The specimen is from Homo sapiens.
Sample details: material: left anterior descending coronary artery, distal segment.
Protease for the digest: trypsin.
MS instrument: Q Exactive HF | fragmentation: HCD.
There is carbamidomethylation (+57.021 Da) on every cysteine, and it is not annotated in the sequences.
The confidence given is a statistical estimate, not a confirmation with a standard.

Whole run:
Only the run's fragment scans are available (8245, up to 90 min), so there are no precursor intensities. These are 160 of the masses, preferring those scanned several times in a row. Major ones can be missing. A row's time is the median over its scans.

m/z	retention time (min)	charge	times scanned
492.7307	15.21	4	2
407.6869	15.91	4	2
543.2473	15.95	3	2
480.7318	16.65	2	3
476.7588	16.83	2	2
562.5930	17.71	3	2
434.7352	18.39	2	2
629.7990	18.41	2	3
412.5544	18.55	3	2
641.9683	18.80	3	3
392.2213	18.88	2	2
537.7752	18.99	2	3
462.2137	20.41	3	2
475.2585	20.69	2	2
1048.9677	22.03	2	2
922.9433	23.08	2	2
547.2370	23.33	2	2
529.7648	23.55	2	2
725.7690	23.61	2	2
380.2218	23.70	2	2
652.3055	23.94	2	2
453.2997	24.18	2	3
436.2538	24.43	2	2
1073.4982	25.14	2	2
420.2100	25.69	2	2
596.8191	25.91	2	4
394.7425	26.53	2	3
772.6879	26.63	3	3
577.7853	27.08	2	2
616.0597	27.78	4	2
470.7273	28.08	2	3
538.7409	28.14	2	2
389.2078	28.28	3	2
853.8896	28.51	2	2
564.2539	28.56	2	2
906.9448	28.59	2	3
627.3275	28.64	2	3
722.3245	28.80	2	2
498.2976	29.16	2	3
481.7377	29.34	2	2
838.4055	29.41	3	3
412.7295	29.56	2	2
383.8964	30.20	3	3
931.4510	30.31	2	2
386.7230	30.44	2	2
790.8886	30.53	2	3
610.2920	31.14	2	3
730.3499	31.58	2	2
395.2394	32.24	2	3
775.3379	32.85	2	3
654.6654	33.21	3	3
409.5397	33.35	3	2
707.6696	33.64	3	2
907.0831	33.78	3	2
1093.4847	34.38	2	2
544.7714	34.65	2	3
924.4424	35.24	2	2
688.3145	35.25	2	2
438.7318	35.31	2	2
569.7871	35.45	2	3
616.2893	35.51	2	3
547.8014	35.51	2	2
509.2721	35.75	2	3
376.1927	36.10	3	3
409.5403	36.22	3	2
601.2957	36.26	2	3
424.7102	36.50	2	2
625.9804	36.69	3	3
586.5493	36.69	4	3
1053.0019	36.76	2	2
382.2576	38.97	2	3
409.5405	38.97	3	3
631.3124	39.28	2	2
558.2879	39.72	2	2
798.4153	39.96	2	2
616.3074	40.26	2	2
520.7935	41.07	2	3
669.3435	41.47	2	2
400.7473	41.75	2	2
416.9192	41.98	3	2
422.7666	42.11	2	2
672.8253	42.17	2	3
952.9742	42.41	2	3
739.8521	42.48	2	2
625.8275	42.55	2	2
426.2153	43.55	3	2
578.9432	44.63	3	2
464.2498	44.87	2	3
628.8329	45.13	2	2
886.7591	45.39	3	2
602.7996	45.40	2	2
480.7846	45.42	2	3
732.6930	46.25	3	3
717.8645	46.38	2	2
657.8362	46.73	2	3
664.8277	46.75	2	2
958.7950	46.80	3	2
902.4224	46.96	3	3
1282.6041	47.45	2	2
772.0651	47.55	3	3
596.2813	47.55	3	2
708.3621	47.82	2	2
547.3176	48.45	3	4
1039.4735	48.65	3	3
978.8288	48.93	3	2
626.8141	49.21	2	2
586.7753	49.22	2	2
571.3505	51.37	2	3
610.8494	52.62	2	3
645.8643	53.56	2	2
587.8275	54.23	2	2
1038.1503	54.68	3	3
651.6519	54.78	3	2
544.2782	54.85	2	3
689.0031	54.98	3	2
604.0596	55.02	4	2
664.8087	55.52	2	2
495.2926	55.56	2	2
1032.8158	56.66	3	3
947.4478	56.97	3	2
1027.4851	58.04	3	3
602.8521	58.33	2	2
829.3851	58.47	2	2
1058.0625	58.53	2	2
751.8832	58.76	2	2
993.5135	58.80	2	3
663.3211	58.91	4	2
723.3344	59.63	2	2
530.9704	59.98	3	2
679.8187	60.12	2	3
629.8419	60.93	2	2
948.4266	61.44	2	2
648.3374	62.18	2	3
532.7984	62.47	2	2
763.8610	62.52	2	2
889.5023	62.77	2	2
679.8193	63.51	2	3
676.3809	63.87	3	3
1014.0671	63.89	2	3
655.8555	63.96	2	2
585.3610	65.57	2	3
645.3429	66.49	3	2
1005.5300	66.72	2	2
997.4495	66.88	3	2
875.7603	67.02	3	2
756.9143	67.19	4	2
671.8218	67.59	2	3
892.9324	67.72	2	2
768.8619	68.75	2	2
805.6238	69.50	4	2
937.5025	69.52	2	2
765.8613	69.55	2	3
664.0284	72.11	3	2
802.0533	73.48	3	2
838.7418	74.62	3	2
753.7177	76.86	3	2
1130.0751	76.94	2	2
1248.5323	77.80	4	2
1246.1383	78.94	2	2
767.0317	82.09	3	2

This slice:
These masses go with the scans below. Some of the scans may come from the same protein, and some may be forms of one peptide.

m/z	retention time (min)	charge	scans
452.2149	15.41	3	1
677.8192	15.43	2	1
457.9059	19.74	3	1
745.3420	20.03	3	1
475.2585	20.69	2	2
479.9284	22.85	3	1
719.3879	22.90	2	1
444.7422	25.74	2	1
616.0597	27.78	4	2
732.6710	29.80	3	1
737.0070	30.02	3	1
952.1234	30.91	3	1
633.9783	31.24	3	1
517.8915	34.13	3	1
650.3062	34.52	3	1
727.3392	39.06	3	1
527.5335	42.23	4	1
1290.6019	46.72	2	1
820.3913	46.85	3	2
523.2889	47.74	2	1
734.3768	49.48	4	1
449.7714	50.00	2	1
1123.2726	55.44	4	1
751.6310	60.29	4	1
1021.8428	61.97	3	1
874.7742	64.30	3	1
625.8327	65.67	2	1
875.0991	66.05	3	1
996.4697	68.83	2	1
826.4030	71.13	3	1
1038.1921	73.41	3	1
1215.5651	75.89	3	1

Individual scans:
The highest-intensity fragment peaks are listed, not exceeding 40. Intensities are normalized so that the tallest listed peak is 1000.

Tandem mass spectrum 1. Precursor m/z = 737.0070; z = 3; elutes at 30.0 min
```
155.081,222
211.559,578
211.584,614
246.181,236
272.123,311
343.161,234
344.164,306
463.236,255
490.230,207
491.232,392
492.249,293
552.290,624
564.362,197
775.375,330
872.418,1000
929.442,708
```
Assignment: RGPP(ox)GAP(ox)GEM(ox)GPQGPPGEP(ox)GFR
Reliability: doubtful
Lower-ranked matches: RGPP(ox)GAP(ox)GEMGP(ox)QGPPGEP(ox)GFR [doubtful]
Protein: Collagen alpha-2(IV) chain (COL4A2, P08572), if the peptide is right
Peak labels for the first candidate:
492.249 → y4
775.375 → y7
872.418 → y8
929.442 → y9
552.290 → b6
463.236 → b5-H2O
155.081 → int(GP)

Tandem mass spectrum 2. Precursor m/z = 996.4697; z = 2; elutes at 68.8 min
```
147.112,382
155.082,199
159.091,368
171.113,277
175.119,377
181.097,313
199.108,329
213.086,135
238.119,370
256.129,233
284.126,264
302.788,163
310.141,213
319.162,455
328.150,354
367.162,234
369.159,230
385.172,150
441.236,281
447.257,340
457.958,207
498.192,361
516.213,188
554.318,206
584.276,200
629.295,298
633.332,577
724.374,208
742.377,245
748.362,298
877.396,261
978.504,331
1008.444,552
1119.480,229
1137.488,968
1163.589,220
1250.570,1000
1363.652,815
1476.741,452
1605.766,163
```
Assignment: MGPTELLIEMEDWKGDK
Reliability: fairly confident
Protein: Fibrinogen beta chain (FGB, P02675)
Peak labels:
147.112 → y1
319.162 → y3
447.257 → y4
633.332 → y5
748.362 → y6
877.396 → y7
1008.444 → y8
1137.488 → y9
1250.570 → y10
1363.652 → y11
1476.741 → y12
1605.766 → y13
516.213 → b5
629.295 → b6
742.377 → b7
1119.480 → y9-H2O
369.159 → b4-H2O
724.374 → b7-H2O
155.082 → int(GP)
171.113 → int(PT-CO)
181.097 → int(PT-H2O)
199.108 → int(PT)
238.119 → int(GPT-H2O)
256.129 → int(GPT)
310.141 → int(PTE-H2O)
328.150 → int(PTE)
385.172 → int(GPTE)
441.236 → int(PTEL)
554.318 → int(PTELL)
159.091 → immonium W

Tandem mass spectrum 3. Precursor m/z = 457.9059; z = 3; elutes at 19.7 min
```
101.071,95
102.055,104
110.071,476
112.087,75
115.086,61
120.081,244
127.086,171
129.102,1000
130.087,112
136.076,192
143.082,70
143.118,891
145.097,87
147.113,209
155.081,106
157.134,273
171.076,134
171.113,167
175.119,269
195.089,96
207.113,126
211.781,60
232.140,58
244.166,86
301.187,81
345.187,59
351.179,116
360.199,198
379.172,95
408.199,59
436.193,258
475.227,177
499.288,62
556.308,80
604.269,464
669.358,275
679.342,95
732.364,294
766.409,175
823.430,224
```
Assignment: GLP(ox)GAHGPP(ox)GPTGPK
Reliability: leaning
Protein: Collagen alpha-2(VIII) chain (COL8A2, P25067), if the peptide is right
Peak labels:
147.113 → y1
244.166 → y2
301.187 → y3
499.288 → y5
556.308 → y6
669.358 → y7
766.409 → y8
823.430 → y9
171.113 → b2
129.102 → y1-H2O
130.087 → y1-NH3
143.118 → a2
379.172 → int(P(ox)GAH)
436.193 → int(P(ox)GAHG)
110.071 → immonium H

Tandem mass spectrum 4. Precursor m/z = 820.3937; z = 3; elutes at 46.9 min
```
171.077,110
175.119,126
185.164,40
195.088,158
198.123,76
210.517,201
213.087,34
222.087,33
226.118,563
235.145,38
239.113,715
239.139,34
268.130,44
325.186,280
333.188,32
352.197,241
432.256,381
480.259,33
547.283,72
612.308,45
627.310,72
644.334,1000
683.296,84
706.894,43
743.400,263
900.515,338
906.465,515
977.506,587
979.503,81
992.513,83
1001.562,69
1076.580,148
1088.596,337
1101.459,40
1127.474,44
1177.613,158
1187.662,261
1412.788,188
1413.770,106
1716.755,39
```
Assignment: THIQDNHDGTYTVAYVPDVTGR
Reliability: confident
Protein: Filamin-A (FLNA, P21333)
Peak labels:
175.119 → y1
333.188 → y3
432.256 → y4
547.283 → y5
644.334 → y6
743.400 → y7
906.465 → y8
977.506 → y9
1076.580 → y10
1177.613 → y11
239.113 → b2
352.197 → b3
480.259 → b4
1716.755 → b15
627.310 → y6-NH3
1101.459 → b10-H2O
683.296 → b12-H2O++
213.087 → int(PD)

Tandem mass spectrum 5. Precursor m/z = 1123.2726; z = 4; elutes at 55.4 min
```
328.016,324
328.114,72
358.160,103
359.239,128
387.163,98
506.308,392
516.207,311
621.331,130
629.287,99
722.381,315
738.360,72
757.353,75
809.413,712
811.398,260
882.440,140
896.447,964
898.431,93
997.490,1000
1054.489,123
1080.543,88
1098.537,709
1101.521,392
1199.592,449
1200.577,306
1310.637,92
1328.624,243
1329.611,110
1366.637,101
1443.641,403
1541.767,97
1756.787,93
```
Assignment: WAEEIQTSRPQTITEQDSNKNSSTAEIN(deam)ETTTSSTDFLAR isolated at M+2
Reliability: leaning
Lower-ranked matches: WAEEIQTSRPQTITEQDSNKN(deam)SSTAEINETTTSSTDFLAR isolated at M+2 [doubtful]; WAEEIQTSRPQTITEQDSN(deam)KNSSTAEINETTTSSTDFLAR isolated at M+2 [doubtful]
Protein: Versican core protein (VCAN, P13611), if the peptide is right
Peak labels for the first candidate:
359.239 → y3
506.308 → y4
621.331 → y5
722.381 → y6
809.413 → y7
896.447 → y8
997.490 → y9
1098.537 → y10
1199.592 → y11
1328.624 → y12
1443.641 → y13
387.163 → b3
516.207 → b4
629.287 → b5
757.353 → b6
1101.521 → b9
1366.637 → b24++
1080.543 → y10-H2O
1310.637 → y12-H2O
358.160 → int(EIN(deam))

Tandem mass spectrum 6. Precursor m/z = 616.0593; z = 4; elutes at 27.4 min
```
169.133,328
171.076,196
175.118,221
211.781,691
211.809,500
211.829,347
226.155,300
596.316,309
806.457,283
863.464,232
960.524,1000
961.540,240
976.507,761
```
Assignment: GPVGPSGPP(ox)GKDGTSGHPGPIGPP(ox)GPR
Reliability: doubtful
Lower-ranked matches: GP(ox)VGPSGPPGKDGTSGHPGPIGPP(ox)GPR [doubtful]
Protein: Collagen alpha-1(III) chain (COL3A1, P02461), if the peptide is right
Peak labels for the first candidate:
175.118 → y1
596.316 → y6
806.457 → y8
863.464 → y9
960.524 → y10
226.155 → a3
171.076 → int(P(ox)G)

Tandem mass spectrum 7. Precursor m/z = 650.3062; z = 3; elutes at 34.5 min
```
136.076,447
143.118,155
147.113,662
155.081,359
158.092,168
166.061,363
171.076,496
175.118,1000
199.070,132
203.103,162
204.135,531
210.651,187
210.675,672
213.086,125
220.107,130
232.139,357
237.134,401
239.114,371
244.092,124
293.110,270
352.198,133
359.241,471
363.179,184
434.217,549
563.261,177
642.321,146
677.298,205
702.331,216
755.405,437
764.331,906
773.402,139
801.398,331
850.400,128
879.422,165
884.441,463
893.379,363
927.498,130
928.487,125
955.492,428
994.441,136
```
Assignment: LQRELDEATESNEAMGR
Reliability: confident
Protein: Myosin-11 (MYH11, P35749)
Peak labels:
175.118 → y1
232.139 → y2
363.179 → y3
434.217 → y4
563.261 → y5
677.298 → y6
764.331 → y7
893.379 → y8
994.441 → y9
755.405 → b6
884.441 → b7
955.492 → b8
158.092 → y1-NH3
850.400 → b15-H2O++
244.092 → int(NE)

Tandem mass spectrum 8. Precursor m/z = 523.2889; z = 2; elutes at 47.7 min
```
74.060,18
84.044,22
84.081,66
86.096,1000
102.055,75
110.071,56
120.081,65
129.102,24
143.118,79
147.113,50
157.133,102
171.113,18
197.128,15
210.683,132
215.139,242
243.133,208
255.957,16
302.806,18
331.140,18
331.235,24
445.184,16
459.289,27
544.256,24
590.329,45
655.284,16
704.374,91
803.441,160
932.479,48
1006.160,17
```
Assignment: LEVNMQALK
Reliability: confident
Protein: Myosin-11 (MYH11, P35749)
Peak labels:
147.113 → y1
331.235 → y3
459.289 → y4
590.329 → y5
704.374 → y6
803.441 → y7
932.479 → y8
243.133 → b2
129.102 → y1-H2O
215.139 → a2
331.140 → int(MQA)
445.184 → int(NMQA)
84.044 → immonium E-H2O
84.081 → immonium K-NH3
86.096 → immonium L/I
102.055 → immonium E

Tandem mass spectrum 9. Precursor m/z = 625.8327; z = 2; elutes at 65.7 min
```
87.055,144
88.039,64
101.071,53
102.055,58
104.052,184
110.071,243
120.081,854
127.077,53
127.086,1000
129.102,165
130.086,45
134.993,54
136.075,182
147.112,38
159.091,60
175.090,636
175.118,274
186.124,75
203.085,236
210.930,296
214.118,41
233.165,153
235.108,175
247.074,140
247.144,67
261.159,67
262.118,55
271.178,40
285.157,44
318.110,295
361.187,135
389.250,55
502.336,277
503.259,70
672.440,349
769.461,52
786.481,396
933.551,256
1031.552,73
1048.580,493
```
Assignment: AMDFNGILTIR
Reliability: confident
Protein: Basement membrane-specific heparan sulfate proteoglycan core protein (HSPG2, P98160)
Peak labels:
175.118 → y1
389.250 → y3
502.336 → y4
672.440 → y6
786.481 → y7
933.551 → y8
1048.580 → y9
203.085 → b2
318.110 → b3
271.178 → y2-NH3
769.461 → y7-NH3
1031.552 → y9-NH3
175.090 → a2
247.074 → int(MD)
262.118 → int(FN)
285.157 → int(NGI)
87.055 → immonium N
88.039 → immonium D
104.052 → immonium M
120.081 → immonium F

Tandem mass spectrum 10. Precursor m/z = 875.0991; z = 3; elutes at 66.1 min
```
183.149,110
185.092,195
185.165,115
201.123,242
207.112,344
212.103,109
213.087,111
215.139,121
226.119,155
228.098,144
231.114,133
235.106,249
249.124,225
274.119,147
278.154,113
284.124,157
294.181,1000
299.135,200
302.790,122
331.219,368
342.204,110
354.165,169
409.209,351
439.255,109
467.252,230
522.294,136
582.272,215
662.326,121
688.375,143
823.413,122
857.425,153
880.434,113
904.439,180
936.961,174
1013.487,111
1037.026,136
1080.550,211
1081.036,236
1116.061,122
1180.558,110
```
Assignment: FSGTASSIIDEGLGEVGTVN(deam)EIDRR
Reliability: leaning
Protein: Versican core protein (VCAN, P13611), if the peptide is right
Peak labels:
331.219 → y2
688.375 → y5
880.434 → y16++
936.961 → y17++
1037.026 → y19++
1080.550 → y20++
1116.061 → y21++
235.106 → b2
274.119 → b3-H2O
207.112 → a2
342.204 → int(IID)

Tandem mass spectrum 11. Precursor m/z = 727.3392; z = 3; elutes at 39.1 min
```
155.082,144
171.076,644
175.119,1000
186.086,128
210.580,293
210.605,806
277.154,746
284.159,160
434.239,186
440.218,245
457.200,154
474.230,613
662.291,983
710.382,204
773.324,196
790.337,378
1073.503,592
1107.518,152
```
Assignment: GAAGPP(ox)GP(ox)P(ox)GAAGTP(ox)GLQGMP(ox)GER
Reliability: doubtful
Lower-ranked matches: GAAGP(ox)P(ox)GPP(ox)GAAGTP(ox)GLQGMP(ox)GER [doubtful]
Protein: Collagen alpha-1(III) chain (COL3A1, P02461), if the peptide is right
Peak labels for the first candidate:
175.119 → y1
474.230 → y4
662.291 → y6
1073.503 → y10
457.200 → y4-NH3
773.324 → y7-NH3
155.082 → int(GP)
171.076 → int(P(ox)G)
186.086 → int(QG)
284.159 → int(P(ox)GL)

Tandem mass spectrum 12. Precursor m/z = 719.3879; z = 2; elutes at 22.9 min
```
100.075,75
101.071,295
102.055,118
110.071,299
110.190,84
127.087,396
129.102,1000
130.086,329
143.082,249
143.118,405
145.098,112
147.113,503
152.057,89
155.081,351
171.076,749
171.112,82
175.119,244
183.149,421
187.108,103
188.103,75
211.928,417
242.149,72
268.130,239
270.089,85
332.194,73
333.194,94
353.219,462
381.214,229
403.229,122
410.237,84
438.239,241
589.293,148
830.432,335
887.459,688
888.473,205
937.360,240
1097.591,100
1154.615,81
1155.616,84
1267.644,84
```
Assignment: GLP(ox)GPIGP(ox)KGEAGQK
Reliability: leaning
Protein: Collagen alpha-1(VIII) chain (COL8A1, P27658), if the peptide is right
Peak labels:
147.113 → y1
332.194 → y3
403.229 → y4
589.293 → y6
830.432 → y8
887.459 → y9
1097.591 → y11
1154.615 → y12
1267.644 → y13
171.112 → b2
438.239 → b5
129.102 → y1-H2O
130.086 → y1-NH3
143.118 → a2
410.237 → a5
268.130 → int(P(ox)GP)
381.214 → int(LP(ox)GP)
101.071 → immonium Q
102.055 → immonium E
1155.616 → y12 iso1

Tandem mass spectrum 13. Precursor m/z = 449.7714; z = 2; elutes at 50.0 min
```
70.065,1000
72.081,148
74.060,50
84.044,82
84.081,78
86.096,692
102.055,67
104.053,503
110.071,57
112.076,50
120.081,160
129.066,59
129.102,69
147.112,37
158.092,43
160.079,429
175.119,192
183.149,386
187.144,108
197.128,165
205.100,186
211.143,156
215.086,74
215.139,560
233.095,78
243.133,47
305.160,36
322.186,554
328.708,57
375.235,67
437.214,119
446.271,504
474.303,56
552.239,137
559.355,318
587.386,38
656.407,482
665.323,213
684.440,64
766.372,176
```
Assignment: EIPLASLR
Reliability: confident
Protein: Collagen alpha-1(VIII) chain (COL8A1, P27658)
Peak labels:
175.119 → y1
375.235 → y3
446.271 → y4
559.355 → y5
656.407 → y6
328.708 → y6++
243.133 → b2
158.092 → y1-NH3
102.055 → a1
215.139 → a2
183.149 → int(IP-CO)
211.143 → int(IP)
70.065 → immonium P
84.044 → immonium E-H2O
86.096 → immonium L/I

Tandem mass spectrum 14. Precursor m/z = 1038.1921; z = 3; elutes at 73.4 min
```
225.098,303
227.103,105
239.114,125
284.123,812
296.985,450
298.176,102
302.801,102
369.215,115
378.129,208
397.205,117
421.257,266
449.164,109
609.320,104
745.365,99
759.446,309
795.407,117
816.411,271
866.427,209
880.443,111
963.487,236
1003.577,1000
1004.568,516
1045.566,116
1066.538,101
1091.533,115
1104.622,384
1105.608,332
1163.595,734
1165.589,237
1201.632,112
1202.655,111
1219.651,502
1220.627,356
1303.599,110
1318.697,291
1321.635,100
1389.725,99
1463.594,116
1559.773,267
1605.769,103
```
Assignment: HPPVQWAFQETSVESAVDTPFPAGIFVR
Reliability: fairly confident
Protein: Retinoic acid receptor responder protein 2 (RARRES2, Q99969)
Peak labels:
421.257 → y3
759.446 → y7
1003.577 → y9
1104.622 → y10
1219.651 → y11
1318.697 → y12
1389.725 → y13
745.365 → b6
816.411 → b7
963.487 → b8
1091.533 → b9
1321.635 → b11
1201.632 → y11-H2O
1066.538 → y20-H2O++
1303.599 → b11-H2O

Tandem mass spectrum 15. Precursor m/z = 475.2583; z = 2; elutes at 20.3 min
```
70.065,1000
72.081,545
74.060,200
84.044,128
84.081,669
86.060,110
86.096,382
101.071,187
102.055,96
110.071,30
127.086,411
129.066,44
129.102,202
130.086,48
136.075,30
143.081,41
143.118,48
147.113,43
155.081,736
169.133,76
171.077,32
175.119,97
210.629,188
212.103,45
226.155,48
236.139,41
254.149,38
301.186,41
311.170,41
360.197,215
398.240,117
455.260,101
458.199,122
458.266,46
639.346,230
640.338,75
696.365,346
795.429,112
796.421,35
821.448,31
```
Assignment: GPVGPSGPPGK
Reliability: confident
Protein: Collagen alpha-1(III) chain (COL3A1, P02461)
Peak labels:
147.113 → y1
301.186 → y3
398.240 → y4
455.260 → y5
639.346 → y7
696.365 → y8
795.429 → y9
155.081 → b2
254.149 → b3
311.170 → b4
129.102 → y1-H2O
130.086 → y1-NH3
236.139 → b3-H2O
127.086 → a2
226.155 → a3
70.065 → immonium P
72.081 → immonium V
84.081 → immonium K-NH3

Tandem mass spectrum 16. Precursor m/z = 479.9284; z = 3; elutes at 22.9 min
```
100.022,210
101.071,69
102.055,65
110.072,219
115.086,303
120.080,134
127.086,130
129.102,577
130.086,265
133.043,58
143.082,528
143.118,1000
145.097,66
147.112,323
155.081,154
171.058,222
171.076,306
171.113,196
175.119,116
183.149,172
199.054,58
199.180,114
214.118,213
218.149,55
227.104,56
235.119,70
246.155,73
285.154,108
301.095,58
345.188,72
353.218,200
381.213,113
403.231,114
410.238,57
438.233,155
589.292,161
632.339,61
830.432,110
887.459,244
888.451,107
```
Assignment: GLP(ox)GPIGP(ox)KGEAGQK
Reliability: leaning
Protein: Collagen alpha-1(VIII) chain (COL8A1, P27658), if the peptide is right
Peak labels:
147.112 → y1
403.231 → y4
589.292 → y6
830.432 → y8
887.459 → y9
171.113 → b2
438.233 → b5
129.102 → y1-H2O
130.086 → y1-NH3
143.118 → a2
410.238 → a5
381.213 → int(LP(ox)GP)
101.071 → immonium Q
102.055 → immonium E

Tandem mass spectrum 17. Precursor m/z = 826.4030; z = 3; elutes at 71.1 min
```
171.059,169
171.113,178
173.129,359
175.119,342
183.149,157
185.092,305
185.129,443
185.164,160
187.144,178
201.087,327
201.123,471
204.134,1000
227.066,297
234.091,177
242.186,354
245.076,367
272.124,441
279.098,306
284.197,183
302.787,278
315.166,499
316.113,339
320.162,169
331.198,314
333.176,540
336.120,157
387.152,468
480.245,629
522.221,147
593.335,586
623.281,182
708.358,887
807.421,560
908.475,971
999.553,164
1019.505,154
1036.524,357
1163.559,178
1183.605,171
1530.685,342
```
Assignment: AAEDYGVIKTDMFQTVDLFEGK
Reliability: confident
Protein: Transgelin (TAGLN, Q01995)
Peak labels:
204.134 → y2
333.176 → y3
480.245 → y4
593.335 → y5
708.358 → y6
807.421 → y7
908.475 → y8
1036.524 → y9
1183.605 → y10
272.124 → b3
387.152 → b4
1163.559 → b11
315.166 → y3-H2O
1019.505 → y9-NH3
173.129 → int(TV-CO)
201.087 → int(AE)
201.123 → int(TV)
227.066 → int(ED-H2O)
242.186 → int(IK)
245.076 → int(ED)
279.098 → int(DY)
316.113 → int(AED)
320.162 → int(YGV)
336.120 → int(DYG)

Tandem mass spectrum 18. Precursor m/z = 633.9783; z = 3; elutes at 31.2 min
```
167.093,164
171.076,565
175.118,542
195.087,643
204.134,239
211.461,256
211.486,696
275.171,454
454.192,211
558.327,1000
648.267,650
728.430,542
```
Assignment: GHP(ox)GP(ox)P(ox)GPP(ox)GEQGLP(ox)GLAGK
Reliability: doubtful
Protein: Collagen alpha-1(V) chain (COL5A1, P20908), if the peptide is right
Peak labels:
204.134 → y2
275.171 → y3
558.327 → y6
728.430 → y8
195.087 → b2
648.267 → b7
167.093 → a2
171.076 → int(P(ox)G)
454.192 → int(P(ox)GP(ox)P(ox)G)

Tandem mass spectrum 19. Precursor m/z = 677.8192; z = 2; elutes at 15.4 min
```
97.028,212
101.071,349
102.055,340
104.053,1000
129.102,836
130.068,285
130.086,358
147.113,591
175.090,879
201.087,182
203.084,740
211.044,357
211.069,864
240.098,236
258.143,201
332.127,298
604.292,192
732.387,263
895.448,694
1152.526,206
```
Assignment: MAEQYKEQAEK
Reliability: confident
Protein: Myosin-11 (MYH11, P35749)
Peak labels:
147.113 → y1
604.292 → y5
732.387 → y6
895.448 → y7
203.084 → b2
332.127 → b3
129.102 → y1-H2O
130.086 → y1-NH3
258.143 → y2-H2O
175.090 → a2
201.087 → int(AE)
101.071 → immonium Q
102.055 → immonium E
104.053 → immonium M

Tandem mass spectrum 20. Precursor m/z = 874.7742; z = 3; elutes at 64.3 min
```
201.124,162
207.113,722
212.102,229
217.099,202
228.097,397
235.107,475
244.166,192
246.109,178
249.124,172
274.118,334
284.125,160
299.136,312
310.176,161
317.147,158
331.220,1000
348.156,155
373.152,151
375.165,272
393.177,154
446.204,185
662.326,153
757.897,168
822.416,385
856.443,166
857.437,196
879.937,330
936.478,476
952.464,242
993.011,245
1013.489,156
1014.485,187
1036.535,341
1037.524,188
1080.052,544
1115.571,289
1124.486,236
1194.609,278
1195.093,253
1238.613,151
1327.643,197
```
Assignment: FSGTASSIIDEGLGEVGTVNEIDRR
Reliability: fairly confident
Protein: Versican core protein (VCAN, P13611)
Peak labels:
331.220 → y2
757.897 → y14++
822.416 → y15++
879.937 → y16++
936.478 → y17++
993.011 → y18++
1036.535 → y19++
1080.052 → y20++
1115.571 → y21++
1194.609 → y23++
235.107 → b2
393.177 → b4
217.099 → b2-H2O
274.118 → b3-H2O
375.165 → b4-H2O
446.204 → b5-H2O
207.113 → a2
201.124 → int(SI)
228.097 → int(SGT-H2O)
246.109 → int(SGT)
317.147 → int(SGTA)

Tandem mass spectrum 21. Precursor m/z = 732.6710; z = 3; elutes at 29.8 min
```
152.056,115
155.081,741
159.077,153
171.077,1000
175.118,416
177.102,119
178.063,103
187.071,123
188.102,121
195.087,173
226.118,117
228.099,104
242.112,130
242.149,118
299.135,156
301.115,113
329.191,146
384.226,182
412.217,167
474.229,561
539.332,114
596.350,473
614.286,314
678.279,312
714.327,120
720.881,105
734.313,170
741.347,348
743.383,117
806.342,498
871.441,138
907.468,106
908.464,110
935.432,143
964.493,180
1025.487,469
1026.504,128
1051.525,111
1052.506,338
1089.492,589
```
Assignment: GAAGP(ox)P(ox)GPP(ox)GAAGTP(ox)GLQGM(ox)P(ox)GER
Reliability: doubtful
Lower-ranked matches: GAAGPP(ox)GP(ox)P(ox)GAAGTP(ox)GLQGM(ox)P(ox)GER [doubtful]
Protein: Collagen alpha-1(III) chain (COL3A1, P02461), if the peptide is right
Peak labels for the first candidate:
175.118 → y1
474.229 → y4
678.279 → y6
806.342 → y7
1089.492 → y10
614.286 → y6-CH4SO
242.112 → int(AGP(ox))
412.217 → int(P(ox)GLQ)

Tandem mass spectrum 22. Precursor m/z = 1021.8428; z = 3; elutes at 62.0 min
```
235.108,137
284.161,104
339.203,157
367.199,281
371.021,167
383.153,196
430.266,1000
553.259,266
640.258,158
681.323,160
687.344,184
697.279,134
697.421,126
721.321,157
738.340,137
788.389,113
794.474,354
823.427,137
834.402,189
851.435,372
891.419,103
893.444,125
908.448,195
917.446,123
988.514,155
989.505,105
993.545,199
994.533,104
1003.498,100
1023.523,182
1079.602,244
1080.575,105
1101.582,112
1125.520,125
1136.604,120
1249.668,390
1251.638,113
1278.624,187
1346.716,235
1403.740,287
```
Assignment: GIP(ox)GPVGEQGLP(ox)GSP(ox)GPDGPP(ox)GPMGPPGLP(ox)GLK
Reliability: doubtful
Protein: Collagen alpha-1(V) chain (COL5A1, P20908), if the peptide is right
Peak labels:
430.266 → y4
697.421 → y7
794.474 → y8
1079.602 → y11
1136.604 → y12
1249.668 → y13
1346.716 → y14
1403.740 → y15
893.444 → y19++
284.161 → b3
851.435 → b9
908.448 → b10
1278.624 → b14
834.402 → b9-NH3
891.419 → b10-NH3
823.427 → a9
367.199 → int(P(ox)GPV)
553.259 → int(P(ox)GPVGE)

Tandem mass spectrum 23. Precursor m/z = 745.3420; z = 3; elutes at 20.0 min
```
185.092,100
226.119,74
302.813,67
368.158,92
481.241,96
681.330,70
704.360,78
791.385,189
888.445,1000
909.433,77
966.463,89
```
Assignment: TEHLASSSEDSTTPSAQTQEK
Reliability: fairly confident
Protein: Kininogen-1 (KNG1, P01042)
Peak labels:
704.360 → y6
791.385 → y7
888.445 → y8
368.158 → b3
481.241 → b4
185.092 → int(PS)

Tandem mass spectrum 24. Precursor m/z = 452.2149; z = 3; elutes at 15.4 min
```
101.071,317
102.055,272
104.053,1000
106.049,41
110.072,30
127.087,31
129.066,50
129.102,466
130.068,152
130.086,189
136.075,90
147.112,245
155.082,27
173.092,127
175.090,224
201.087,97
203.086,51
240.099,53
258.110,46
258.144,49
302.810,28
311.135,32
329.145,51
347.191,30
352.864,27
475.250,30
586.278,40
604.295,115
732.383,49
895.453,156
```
The same neutral mass as scan 19, in a different charge state and at about the same time. The peaks in common include scan 19's b2, y1, y5, y6 and y7.
Assignment: MAEQYKEQAEK
Reliability: confident
Protein: Myosin-11 (MYH11, P35749)
Peak labels:
147.112 → y1
347.191 → y3
475.250 → y4
604.295 → y5
732.383 → y6
895.453 → y7
203.086 → b2
129.102 → y1-H2O
130.086 → y1-NH3
258.144 → y2-H2O
130.068 → y2-NH3++
586.278 → y5-H2O
175.090 → a2
173.092 → int(AE-CO)
201.087 → int(AE)
240.099 → int(EQ-H2O)
258.110 → int(EQ)
311.135 → int(AEQ-H2O)
329.145 → int(AEQ)
101.071 → immonium Q
102.055 → immonium E
104.053 → immonium M
136.075 → immonium Y

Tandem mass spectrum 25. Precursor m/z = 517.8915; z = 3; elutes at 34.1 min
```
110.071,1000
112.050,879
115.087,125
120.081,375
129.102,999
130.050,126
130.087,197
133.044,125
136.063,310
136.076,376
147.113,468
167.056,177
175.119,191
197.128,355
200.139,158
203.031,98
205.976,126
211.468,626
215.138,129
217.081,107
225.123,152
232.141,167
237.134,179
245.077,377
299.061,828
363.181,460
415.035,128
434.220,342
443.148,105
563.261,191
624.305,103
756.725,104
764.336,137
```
Compared with scan 7, this peptide measures about 397.24 Da lighter. The peaks in common include that scan's y1, y2, y3, y4, y5 and y7.
Assignment: ELDEATESNEAMGR
Reliability: fairly confident
Protein: Myosin-11 (MYH11, P35749)
Peak labels:
175.119 → y1
232.141 → y2
363.181 → y3
434.220 → y4
563.261 → y5
764.336 → y7
225.123 → b2-H2O
215.138 → a2

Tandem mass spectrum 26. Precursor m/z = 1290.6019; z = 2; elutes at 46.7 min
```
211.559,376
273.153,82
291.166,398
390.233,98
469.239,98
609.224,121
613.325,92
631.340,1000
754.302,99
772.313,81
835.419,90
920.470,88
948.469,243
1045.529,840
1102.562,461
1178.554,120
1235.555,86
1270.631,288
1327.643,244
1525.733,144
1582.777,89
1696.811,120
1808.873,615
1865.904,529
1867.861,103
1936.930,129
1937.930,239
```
Assignment: unidentified

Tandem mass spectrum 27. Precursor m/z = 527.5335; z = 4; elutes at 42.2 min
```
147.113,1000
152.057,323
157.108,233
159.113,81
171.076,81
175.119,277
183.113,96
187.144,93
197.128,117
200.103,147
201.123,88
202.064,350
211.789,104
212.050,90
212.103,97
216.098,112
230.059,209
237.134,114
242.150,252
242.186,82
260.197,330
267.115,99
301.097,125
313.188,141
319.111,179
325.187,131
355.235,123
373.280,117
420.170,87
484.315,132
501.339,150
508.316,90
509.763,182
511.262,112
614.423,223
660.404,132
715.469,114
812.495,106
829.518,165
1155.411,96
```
Assignment: RPPGRPGGGGEMENTLQLIK
Reliability: fairly confident
Protein: Olfactomedin-like protein 3 (OLFML3, Q9NRN5)
Peak labels:
147.113 → y1
260.197 → y2
373.280 → y3
187.144 → y3++
501.339 → y4
614.423 → y5
715.469 → y6
829.518 → y7
509.763 → b11++
242.186 → y2-H2O
484.315 → y4-NH3
812.495 → y7-NH3
237.134 → b2-NH3
212.103 → int(PGG)
216.098 → int(NT)
242.150 → int(LQ)
355.235 → int(LQL)

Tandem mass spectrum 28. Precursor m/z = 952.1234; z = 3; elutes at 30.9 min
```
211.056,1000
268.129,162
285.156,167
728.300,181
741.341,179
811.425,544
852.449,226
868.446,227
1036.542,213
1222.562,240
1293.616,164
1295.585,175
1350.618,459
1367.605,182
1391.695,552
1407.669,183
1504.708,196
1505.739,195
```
Assignment: GAP(ox)GEKGEGGPP(ox)GVAGPP(ox)GGSGPAGP(ox)P(ox)GPQGVK
Reliability: doubtful
Lower-ranked matches: GAP(ox)GEKGEGGPP(ox)GVAGPP(ox)GGSGPAGPP(ox)GP(ox)QGVK [doubtful]
Protein: Collagen alpha-1(III) chain (COL3A1, P02461), if the peptide is right
Peak labels for the first candidate:
811.425 → y8
868.446 → y9
1036.542 → y11
1407.669 → y16
1222.562 → b14
1350.618 → b16
268.129 → int(GPP(ox))
285.156 → int(QGV)

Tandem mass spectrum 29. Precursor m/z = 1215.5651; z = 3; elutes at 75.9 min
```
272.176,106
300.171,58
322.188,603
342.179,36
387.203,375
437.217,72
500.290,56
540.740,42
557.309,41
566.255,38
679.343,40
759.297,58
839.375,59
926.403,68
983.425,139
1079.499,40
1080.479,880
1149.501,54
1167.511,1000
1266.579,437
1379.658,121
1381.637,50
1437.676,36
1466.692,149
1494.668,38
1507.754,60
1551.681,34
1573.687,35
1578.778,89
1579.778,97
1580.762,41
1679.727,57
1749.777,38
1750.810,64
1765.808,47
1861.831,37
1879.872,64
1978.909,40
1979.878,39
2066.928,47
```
Assignment: SLWIGYSFLMHTAAGDEGGGQSLVSPGSCLEDFR
Reliability: confident
Protein: Collagen alpha-2(IV) chain (COL4A2, P08572)
Peak labels:
322.188 → y2
437.217 → y3
566.255 → y4
679.343 → y5
839.375 → y6
926.403 → y7
983.425 → y8
1080.479 → y9
540.740 → y9++
1167.511 → y10
1266.579 → y11
1379.658 → y12
1466.692 → y13
1765.808 → y17
2066.928 → y20
387.203 → b3
500.290 → b4
557.309 → b5
1507.754 → b13
1578.778 → b14
1750.810 → b16
1879.872 → b17
1149.501 → y10-H2O
1861.831 → b17-H2O
272.176 → int(LW-CO)
300.171 → int(LW)
1579.778 → b14 iso1

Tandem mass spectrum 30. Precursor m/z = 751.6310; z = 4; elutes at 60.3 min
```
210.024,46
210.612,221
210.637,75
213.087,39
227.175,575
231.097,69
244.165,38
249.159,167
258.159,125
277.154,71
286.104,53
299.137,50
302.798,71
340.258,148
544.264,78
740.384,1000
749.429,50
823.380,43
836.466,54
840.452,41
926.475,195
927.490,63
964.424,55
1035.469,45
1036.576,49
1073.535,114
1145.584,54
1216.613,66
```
Assignment: IILYYTEPGSHVSQEAAAFSVPVMTHR
Reliability: tentative
Protein: Collagen alpha-1(XV) chain (COL15A1, P39059), if the peptide is right
Peak labels:
544.264 → y4
740.384 → y6
926.475 → y8
227.175 → b2
340.258 → b3
213.087 → int(TE-H2O)
231.097 → int(TE)
249.159 → int(LY-CO)
277.154 → int(LY)

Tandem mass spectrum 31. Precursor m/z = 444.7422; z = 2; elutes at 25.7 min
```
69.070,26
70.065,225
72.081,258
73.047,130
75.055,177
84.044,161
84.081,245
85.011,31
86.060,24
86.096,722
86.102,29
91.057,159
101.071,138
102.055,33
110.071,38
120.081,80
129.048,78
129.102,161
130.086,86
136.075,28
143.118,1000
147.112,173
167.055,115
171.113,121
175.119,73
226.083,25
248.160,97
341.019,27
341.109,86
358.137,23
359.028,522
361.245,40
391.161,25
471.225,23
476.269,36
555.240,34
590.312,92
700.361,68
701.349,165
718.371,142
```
Assignment: GIQNDLTK
Reliability: confident
Protein: Caveolae-associated protein 2 (CAVIN2, O95810)
Peak labels:
147.112 → y1
248.160 → y2
361.245 → y3
476.269 → y4
590.312 → y5
718.371 → y6
171.113 → b2
129.102 → y1-H2O
130.086 → y1-NH3
700.361 → y6-H2O
701.349 → y6-NH3
143.118 → a2
358.137 → int(QND)
84.044 → immonium Q-NH3
84.081 → immonium K-NH3
86.096 → immonium L/I
101.071 → immonium Q

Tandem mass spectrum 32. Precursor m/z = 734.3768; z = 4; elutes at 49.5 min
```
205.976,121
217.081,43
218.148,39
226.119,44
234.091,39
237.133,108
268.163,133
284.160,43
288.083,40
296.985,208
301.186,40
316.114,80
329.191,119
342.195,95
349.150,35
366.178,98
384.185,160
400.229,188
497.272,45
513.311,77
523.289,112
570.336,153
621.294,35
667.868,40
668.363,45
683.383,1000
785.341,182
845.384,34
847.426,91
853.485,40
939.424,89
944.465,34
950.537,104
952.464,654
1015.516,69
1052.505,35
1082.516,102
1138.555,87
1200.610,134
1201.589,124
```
Assignment: GPTGPIGPP(ox)GPAGQP(ox)GDKGEGGAPGLP(ox)GIAGPR
Reliability: doubtful
Protein: Collagen alpha-1(III) chain (COL3A1, P02461), if the peptide is right
Peak labels:
329.191 → y3
400.229 → y4
513.311 → y5
570.336 → y6
683.383 → y7
342.195 → y7++
853.485 → y9
950.537 → y10
523.289 → b6
847.426 → b10
1015.516 → b12
1200.610 → b14
226.119 → int(GPA)
268.163 → int(GPI)
284.160 → int(GLP(ox))

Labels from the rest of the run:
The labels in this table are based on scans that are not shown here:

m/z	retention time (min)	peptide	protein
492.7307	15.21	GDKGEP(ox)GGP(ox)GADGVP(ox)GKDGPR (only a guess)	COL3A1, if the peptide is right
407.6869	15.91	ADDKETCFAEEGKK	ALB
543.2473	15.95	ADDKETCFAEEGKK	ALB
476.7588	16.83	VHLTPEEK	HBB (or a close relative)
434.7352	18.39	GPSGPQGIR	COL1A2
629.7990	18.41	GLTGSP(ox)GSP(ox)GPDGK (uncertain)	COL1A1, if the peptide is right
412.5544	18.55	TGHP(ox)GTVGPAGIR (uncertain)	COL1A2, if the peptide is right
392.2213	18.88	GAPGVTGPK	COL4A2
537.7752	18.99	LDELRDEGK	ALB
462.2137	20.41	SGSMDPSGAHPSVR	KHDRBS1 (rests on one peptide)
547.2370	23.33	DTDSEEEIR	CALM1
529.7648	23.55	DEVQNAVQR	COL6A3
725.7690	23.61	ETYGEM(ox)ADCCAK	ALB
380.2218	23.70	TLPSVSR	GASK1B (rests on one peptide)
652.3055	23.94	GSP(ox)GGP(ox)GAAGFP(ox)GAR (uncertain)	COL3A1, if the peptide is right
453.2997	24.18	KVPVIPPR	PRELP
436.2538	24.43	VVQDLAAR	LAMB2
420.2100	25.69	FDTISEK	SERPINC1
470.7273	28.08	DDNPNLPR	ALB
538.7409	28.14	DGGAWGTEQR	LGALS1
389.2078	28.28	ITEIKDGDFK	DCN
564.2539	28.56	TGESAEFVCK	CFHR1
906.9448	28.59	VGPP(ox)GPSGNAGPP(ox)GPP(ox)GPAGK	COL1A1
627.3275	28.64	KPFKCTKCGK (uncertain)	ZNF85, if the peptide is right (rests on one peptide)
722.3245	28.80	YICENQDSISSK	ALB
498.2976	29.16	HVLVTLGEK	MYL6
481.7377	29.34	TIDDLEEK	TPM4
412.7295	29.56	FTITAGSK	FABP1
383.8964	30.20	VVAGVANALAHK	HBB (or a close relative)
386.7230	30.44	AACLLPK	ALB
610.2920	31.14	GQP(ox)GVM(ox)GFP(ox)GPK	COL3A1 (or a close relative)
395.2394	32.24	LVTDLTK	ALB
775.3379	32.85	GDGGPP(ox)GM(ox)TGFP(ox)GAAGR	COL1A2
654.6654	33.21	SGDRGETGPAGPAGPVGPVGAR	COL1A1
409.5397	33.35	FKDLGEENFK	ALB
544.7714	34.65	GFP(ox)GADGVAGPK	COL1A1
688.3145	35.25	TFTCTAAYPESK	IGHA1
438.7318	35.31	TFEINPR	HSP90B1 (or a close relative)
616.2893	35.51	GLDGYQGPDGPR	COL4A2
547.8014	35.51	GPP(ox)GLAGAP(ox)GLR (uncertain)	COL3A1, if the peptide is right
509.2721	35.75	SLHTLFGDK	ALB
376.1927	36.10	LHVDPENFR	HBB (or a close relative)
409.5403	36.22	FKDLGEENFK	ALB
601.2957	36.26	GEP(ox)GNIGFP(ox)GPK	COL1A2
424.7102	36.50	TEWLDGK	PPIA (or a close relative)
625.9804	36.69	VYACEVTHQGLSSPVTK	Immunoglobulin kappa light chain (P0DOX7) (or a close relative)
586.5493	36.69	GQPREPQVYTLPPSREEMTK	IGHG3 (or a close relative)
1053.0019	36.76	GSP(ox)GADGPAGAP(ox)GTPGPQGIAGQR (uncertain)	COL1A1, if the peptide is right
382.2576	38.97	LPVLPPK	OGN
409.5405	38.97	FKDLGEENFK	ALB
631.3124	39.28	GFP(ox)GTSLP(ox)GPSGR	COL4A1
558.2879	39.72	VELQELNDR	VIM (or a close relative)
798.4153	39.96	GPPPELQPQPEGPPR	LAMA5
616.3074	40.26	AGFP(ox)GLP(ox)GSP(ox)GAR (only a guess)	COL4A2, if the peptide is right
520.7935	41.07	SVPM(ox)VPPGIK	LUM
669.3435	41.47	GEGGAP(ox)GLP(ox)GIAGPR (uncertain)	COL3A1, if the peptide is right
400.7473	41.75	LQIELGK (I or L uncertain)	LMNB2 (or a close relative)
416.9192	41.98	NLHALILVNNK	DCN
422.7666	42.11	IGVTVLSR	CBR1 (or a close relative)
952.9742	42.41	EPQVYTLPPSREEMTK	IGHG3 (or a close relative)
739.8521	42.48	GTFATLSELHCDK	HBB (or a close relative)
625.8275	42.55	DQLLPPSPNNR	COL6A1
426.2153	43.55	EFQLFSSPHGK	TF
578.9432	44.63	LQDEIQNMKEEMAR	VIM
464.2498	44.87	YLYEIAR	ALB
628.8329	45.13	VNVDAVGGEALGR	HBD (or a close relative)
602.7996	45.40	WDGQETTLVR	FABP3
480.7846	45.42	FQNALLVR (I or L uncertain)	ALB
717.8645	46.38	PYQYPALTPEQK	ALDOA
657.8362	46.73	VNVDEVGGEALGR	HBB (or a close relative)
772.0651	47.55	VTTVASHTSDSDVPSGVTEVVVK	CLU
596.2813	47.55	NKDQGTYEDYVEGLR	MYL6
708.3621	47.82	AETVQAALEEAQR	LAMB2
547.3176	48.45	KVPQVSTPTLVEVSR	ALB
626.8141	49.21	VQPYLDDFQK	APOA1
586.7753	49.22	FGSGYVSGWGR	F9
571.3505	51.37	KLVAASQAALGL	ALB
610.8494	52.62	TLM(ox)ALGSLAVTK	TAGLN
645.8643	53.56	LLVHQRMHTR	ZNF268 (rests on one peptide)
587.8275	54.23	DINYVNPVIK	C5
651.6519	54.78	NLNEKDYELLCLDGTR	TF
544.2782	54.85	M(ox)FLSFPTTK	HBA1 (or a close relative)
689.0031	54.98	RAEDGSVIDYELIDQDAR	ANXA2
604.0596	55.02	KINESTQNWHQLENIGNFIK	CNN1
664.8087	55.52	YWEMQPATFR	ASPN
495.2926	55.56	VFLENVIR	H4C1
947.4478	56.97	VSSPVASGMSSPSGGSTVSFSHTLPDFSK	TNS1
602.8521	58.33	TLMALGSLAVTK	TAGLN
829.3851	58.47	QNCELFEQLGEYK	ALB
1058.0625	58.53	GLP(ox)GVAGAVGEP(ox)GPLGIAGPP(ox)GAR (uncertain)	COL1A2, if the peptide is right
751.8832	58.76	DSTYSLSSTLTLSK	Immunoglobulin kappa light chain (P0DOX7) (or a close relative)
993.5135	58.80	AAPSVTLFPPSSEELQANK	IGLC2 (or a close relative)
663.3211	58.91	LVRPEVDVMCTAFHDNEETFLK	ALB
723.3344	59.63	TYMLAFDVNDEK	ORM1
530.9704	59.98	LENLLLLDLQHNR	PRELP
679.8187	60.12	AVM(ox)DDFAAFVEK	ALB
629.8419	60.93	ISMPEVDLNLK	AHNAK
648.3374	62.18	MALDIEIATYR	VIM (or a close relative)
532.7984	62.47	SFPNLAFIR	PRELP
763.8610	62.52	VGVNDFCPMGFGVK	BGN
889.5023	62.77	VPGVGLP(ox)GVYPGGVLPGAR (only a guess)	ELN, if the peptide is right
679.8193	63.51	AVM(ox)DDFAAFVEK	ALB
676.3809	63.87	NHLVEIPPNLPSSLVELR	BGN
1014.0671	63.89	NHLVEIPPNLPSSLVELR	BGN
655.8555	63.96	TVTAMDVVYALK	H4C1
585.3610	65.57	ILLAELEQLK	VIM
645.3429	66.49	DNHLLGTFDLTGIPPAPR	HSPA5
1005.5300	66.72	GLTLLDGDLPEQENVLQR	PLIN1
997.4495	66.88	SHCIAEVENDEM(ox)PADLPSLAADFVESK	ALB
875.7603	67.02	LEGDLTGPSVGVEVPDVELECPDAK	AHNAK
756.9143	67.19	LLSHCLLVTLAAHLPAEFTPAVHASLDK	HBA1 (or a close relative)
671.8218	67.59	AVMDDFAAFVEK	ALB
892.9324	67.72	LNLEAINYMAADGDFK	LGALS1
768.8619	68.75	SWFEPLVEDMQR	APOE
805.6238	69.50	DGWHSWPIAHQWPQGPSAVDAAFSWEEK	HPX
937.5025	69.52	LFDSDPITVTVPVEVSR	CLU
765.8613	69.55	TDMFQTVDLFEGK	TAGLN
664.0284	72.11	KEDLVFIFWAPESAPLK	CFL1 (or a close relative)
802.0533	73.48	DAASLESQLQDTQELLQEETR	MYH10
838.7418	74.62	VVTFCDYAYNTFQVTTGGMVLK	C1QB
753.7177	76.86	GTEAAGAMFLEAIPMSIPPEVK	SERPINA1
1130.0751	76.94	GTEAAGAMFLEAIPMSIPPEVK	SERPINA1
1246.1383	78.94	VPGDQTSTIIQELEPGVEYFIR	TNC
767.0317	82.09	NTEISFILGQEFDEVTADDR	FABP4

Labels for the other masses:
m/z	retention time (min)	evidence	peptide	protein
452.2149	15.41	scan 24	MAEQYKEQAEK	MYH11
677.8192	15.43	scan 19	MAEQYKEQAEK	MYH11
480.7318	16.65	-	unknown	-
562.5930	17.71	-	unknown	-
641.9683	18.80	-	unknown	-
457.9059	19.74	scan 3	GLP(ox)GAHGPP(ox)GPTGPK (uncertain)	COL8A2, if the peptide is right
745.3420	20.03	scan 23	TEHLASSSEDSTTPSAQTQEK	KNG1
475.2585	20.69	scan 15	GPVGPSGPPGK	COL3A1
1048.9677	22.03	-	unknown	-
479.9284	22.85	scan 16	GLP(ox)GPIGP(ox)KGEAGQK (uncertain)	COL8A1, if the peptide is right
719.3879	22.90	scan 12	GLP(ox)GPIGP(ox)KGEAGQK (uncertain)	COL8A1, if the peptide is right
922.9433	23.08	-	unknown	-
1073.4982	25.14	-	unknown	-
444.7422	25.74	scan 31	GIQNDLTK	CAVIN2
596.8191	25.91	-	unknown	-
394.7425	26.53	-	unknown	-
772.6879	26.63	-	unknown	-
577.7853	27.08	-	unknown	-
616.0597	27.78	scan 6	GPVGPSGPP(ox)GKDGTSGHPGPIGPP(ox)GPR (only a guess)	COL3A1, if the peptide is right
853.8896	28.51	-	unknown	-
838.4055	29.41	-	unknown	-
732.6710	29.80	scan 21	GAAGP(ox)P(ox)GPP(ox)GAAGTP(ox)GLQGM(ox)P(ox)GER (only a guess)	COL3A1, if the peptide is right
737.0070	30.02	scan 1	RGPP(ox)GAP(ox)GEM(ox)GPQGPPGEP(ox)GFR (only a guess)	COL4A2, if the peptide is right
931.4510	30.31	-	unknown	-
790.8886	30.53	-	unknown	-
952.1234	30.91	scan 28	GAP(ox)GEKGEGGPP(ox)GVAGPP(ox)GGSGPAGP(ox)P(ox)GPQGVK (only a guess)	COL3A1, if the peptide is right
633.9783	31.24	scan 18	GHP(ox)GP(ox)P(ox)GPP(ox)GEQGLP(ox)GLAGK (only a guess)	COL5A1, if the peptide is right
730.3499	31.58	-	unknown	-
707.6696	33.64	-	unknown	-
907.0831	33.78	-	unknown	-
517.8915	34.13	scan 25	ELDEATESNEAMGR	MYH11
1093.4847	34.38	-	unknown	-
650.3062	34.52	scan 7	LQRELDEATESNEAMGR	MYH11
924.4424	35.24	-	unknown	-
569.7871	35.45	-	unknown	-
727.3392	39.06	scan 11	GAAGPP(ox)GP(ox)P(ox)GAAGTP(ox)GLQGMP(ox)GER (only a guess)	COL3A1, if the peptide is right
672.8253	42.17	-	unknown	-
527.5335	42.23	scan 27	RPPGRPGGGGEMENTLQLIK	OLFML3
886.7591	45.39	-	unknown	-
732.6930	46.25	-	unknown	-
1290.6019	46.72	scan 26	unknown	-
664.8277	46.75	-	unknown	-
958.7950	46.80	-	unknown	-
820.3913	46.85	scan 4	THIQDNHDGTYTVAYVPDVTGR	FLNA
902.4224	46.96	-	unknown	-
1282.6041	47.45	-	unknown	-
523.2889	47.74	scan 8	LEVNMQALK	MYH11
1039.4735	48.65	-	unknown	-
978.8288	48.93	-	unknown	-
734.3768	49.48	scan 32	GPTGPIGPP(ox)GPAGQP(ox)GDKGEGGAPGLP(ox)GIAGPR (only a guess)	COL3A1, if the peptide is right
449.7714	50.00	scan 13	EIPLASLR	COL8A1
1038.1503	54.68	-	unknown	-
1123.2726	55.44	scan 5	WAEEIQTSRPQTITEQDSNKNSSTAEIN(deam)ETTTSSTDFLAR isolated at M+2 (uncertain)	VCAN, if the peptide is right
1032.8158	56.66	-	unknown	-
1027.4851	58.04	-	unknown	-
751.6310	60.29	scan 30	IILYYTEPGSHVSQEAAAFSVPVMTHR (uncertain)	COL15A1, if the peptide is right
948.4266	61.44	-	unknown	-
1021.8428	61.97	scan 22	GIP(ox)GPVGEQGLP(ox)GSP(ox)GPDGPP(ox)GPMGPPGLP(ox)GLK (only a guess)	COL5A1, if the peptide is right
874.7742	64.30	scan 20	FSGTASSIIDEGLGEVGTVNEIDRR	VCAN
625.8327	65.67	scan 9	AMDFNGILTIR	HSPG2
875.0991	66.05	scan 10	FSGTASSIIDEGLGEVGTVN(deam)EIDRR (uncertain)	VCAN, if the peptide is right
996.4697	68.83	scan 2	MGPTELLIEMEDWKGDK	FGB
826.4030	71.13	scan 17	AAEDYGVIKTDMFQTVDLFEGK	TAGLN
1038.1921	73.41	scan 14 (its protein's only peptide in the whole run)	HPPVQWAFQETSVESAVDTPFPAGIFVR	RARRES2 (rests on one peptide)
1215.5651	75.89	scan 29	SLWIGYSFLMHTAAGDEGGGQSLVSPGSCLEDFR	COL4A2
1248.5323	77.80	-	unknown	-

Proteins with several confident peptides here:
- Scans 7, 8, 19, 24 and 25: 4 peptides of Myosin-11 (MYH11, P35749). These scans cover residues 1565-1573, 1864-1874 and 1903-1919 of its 1972 residues.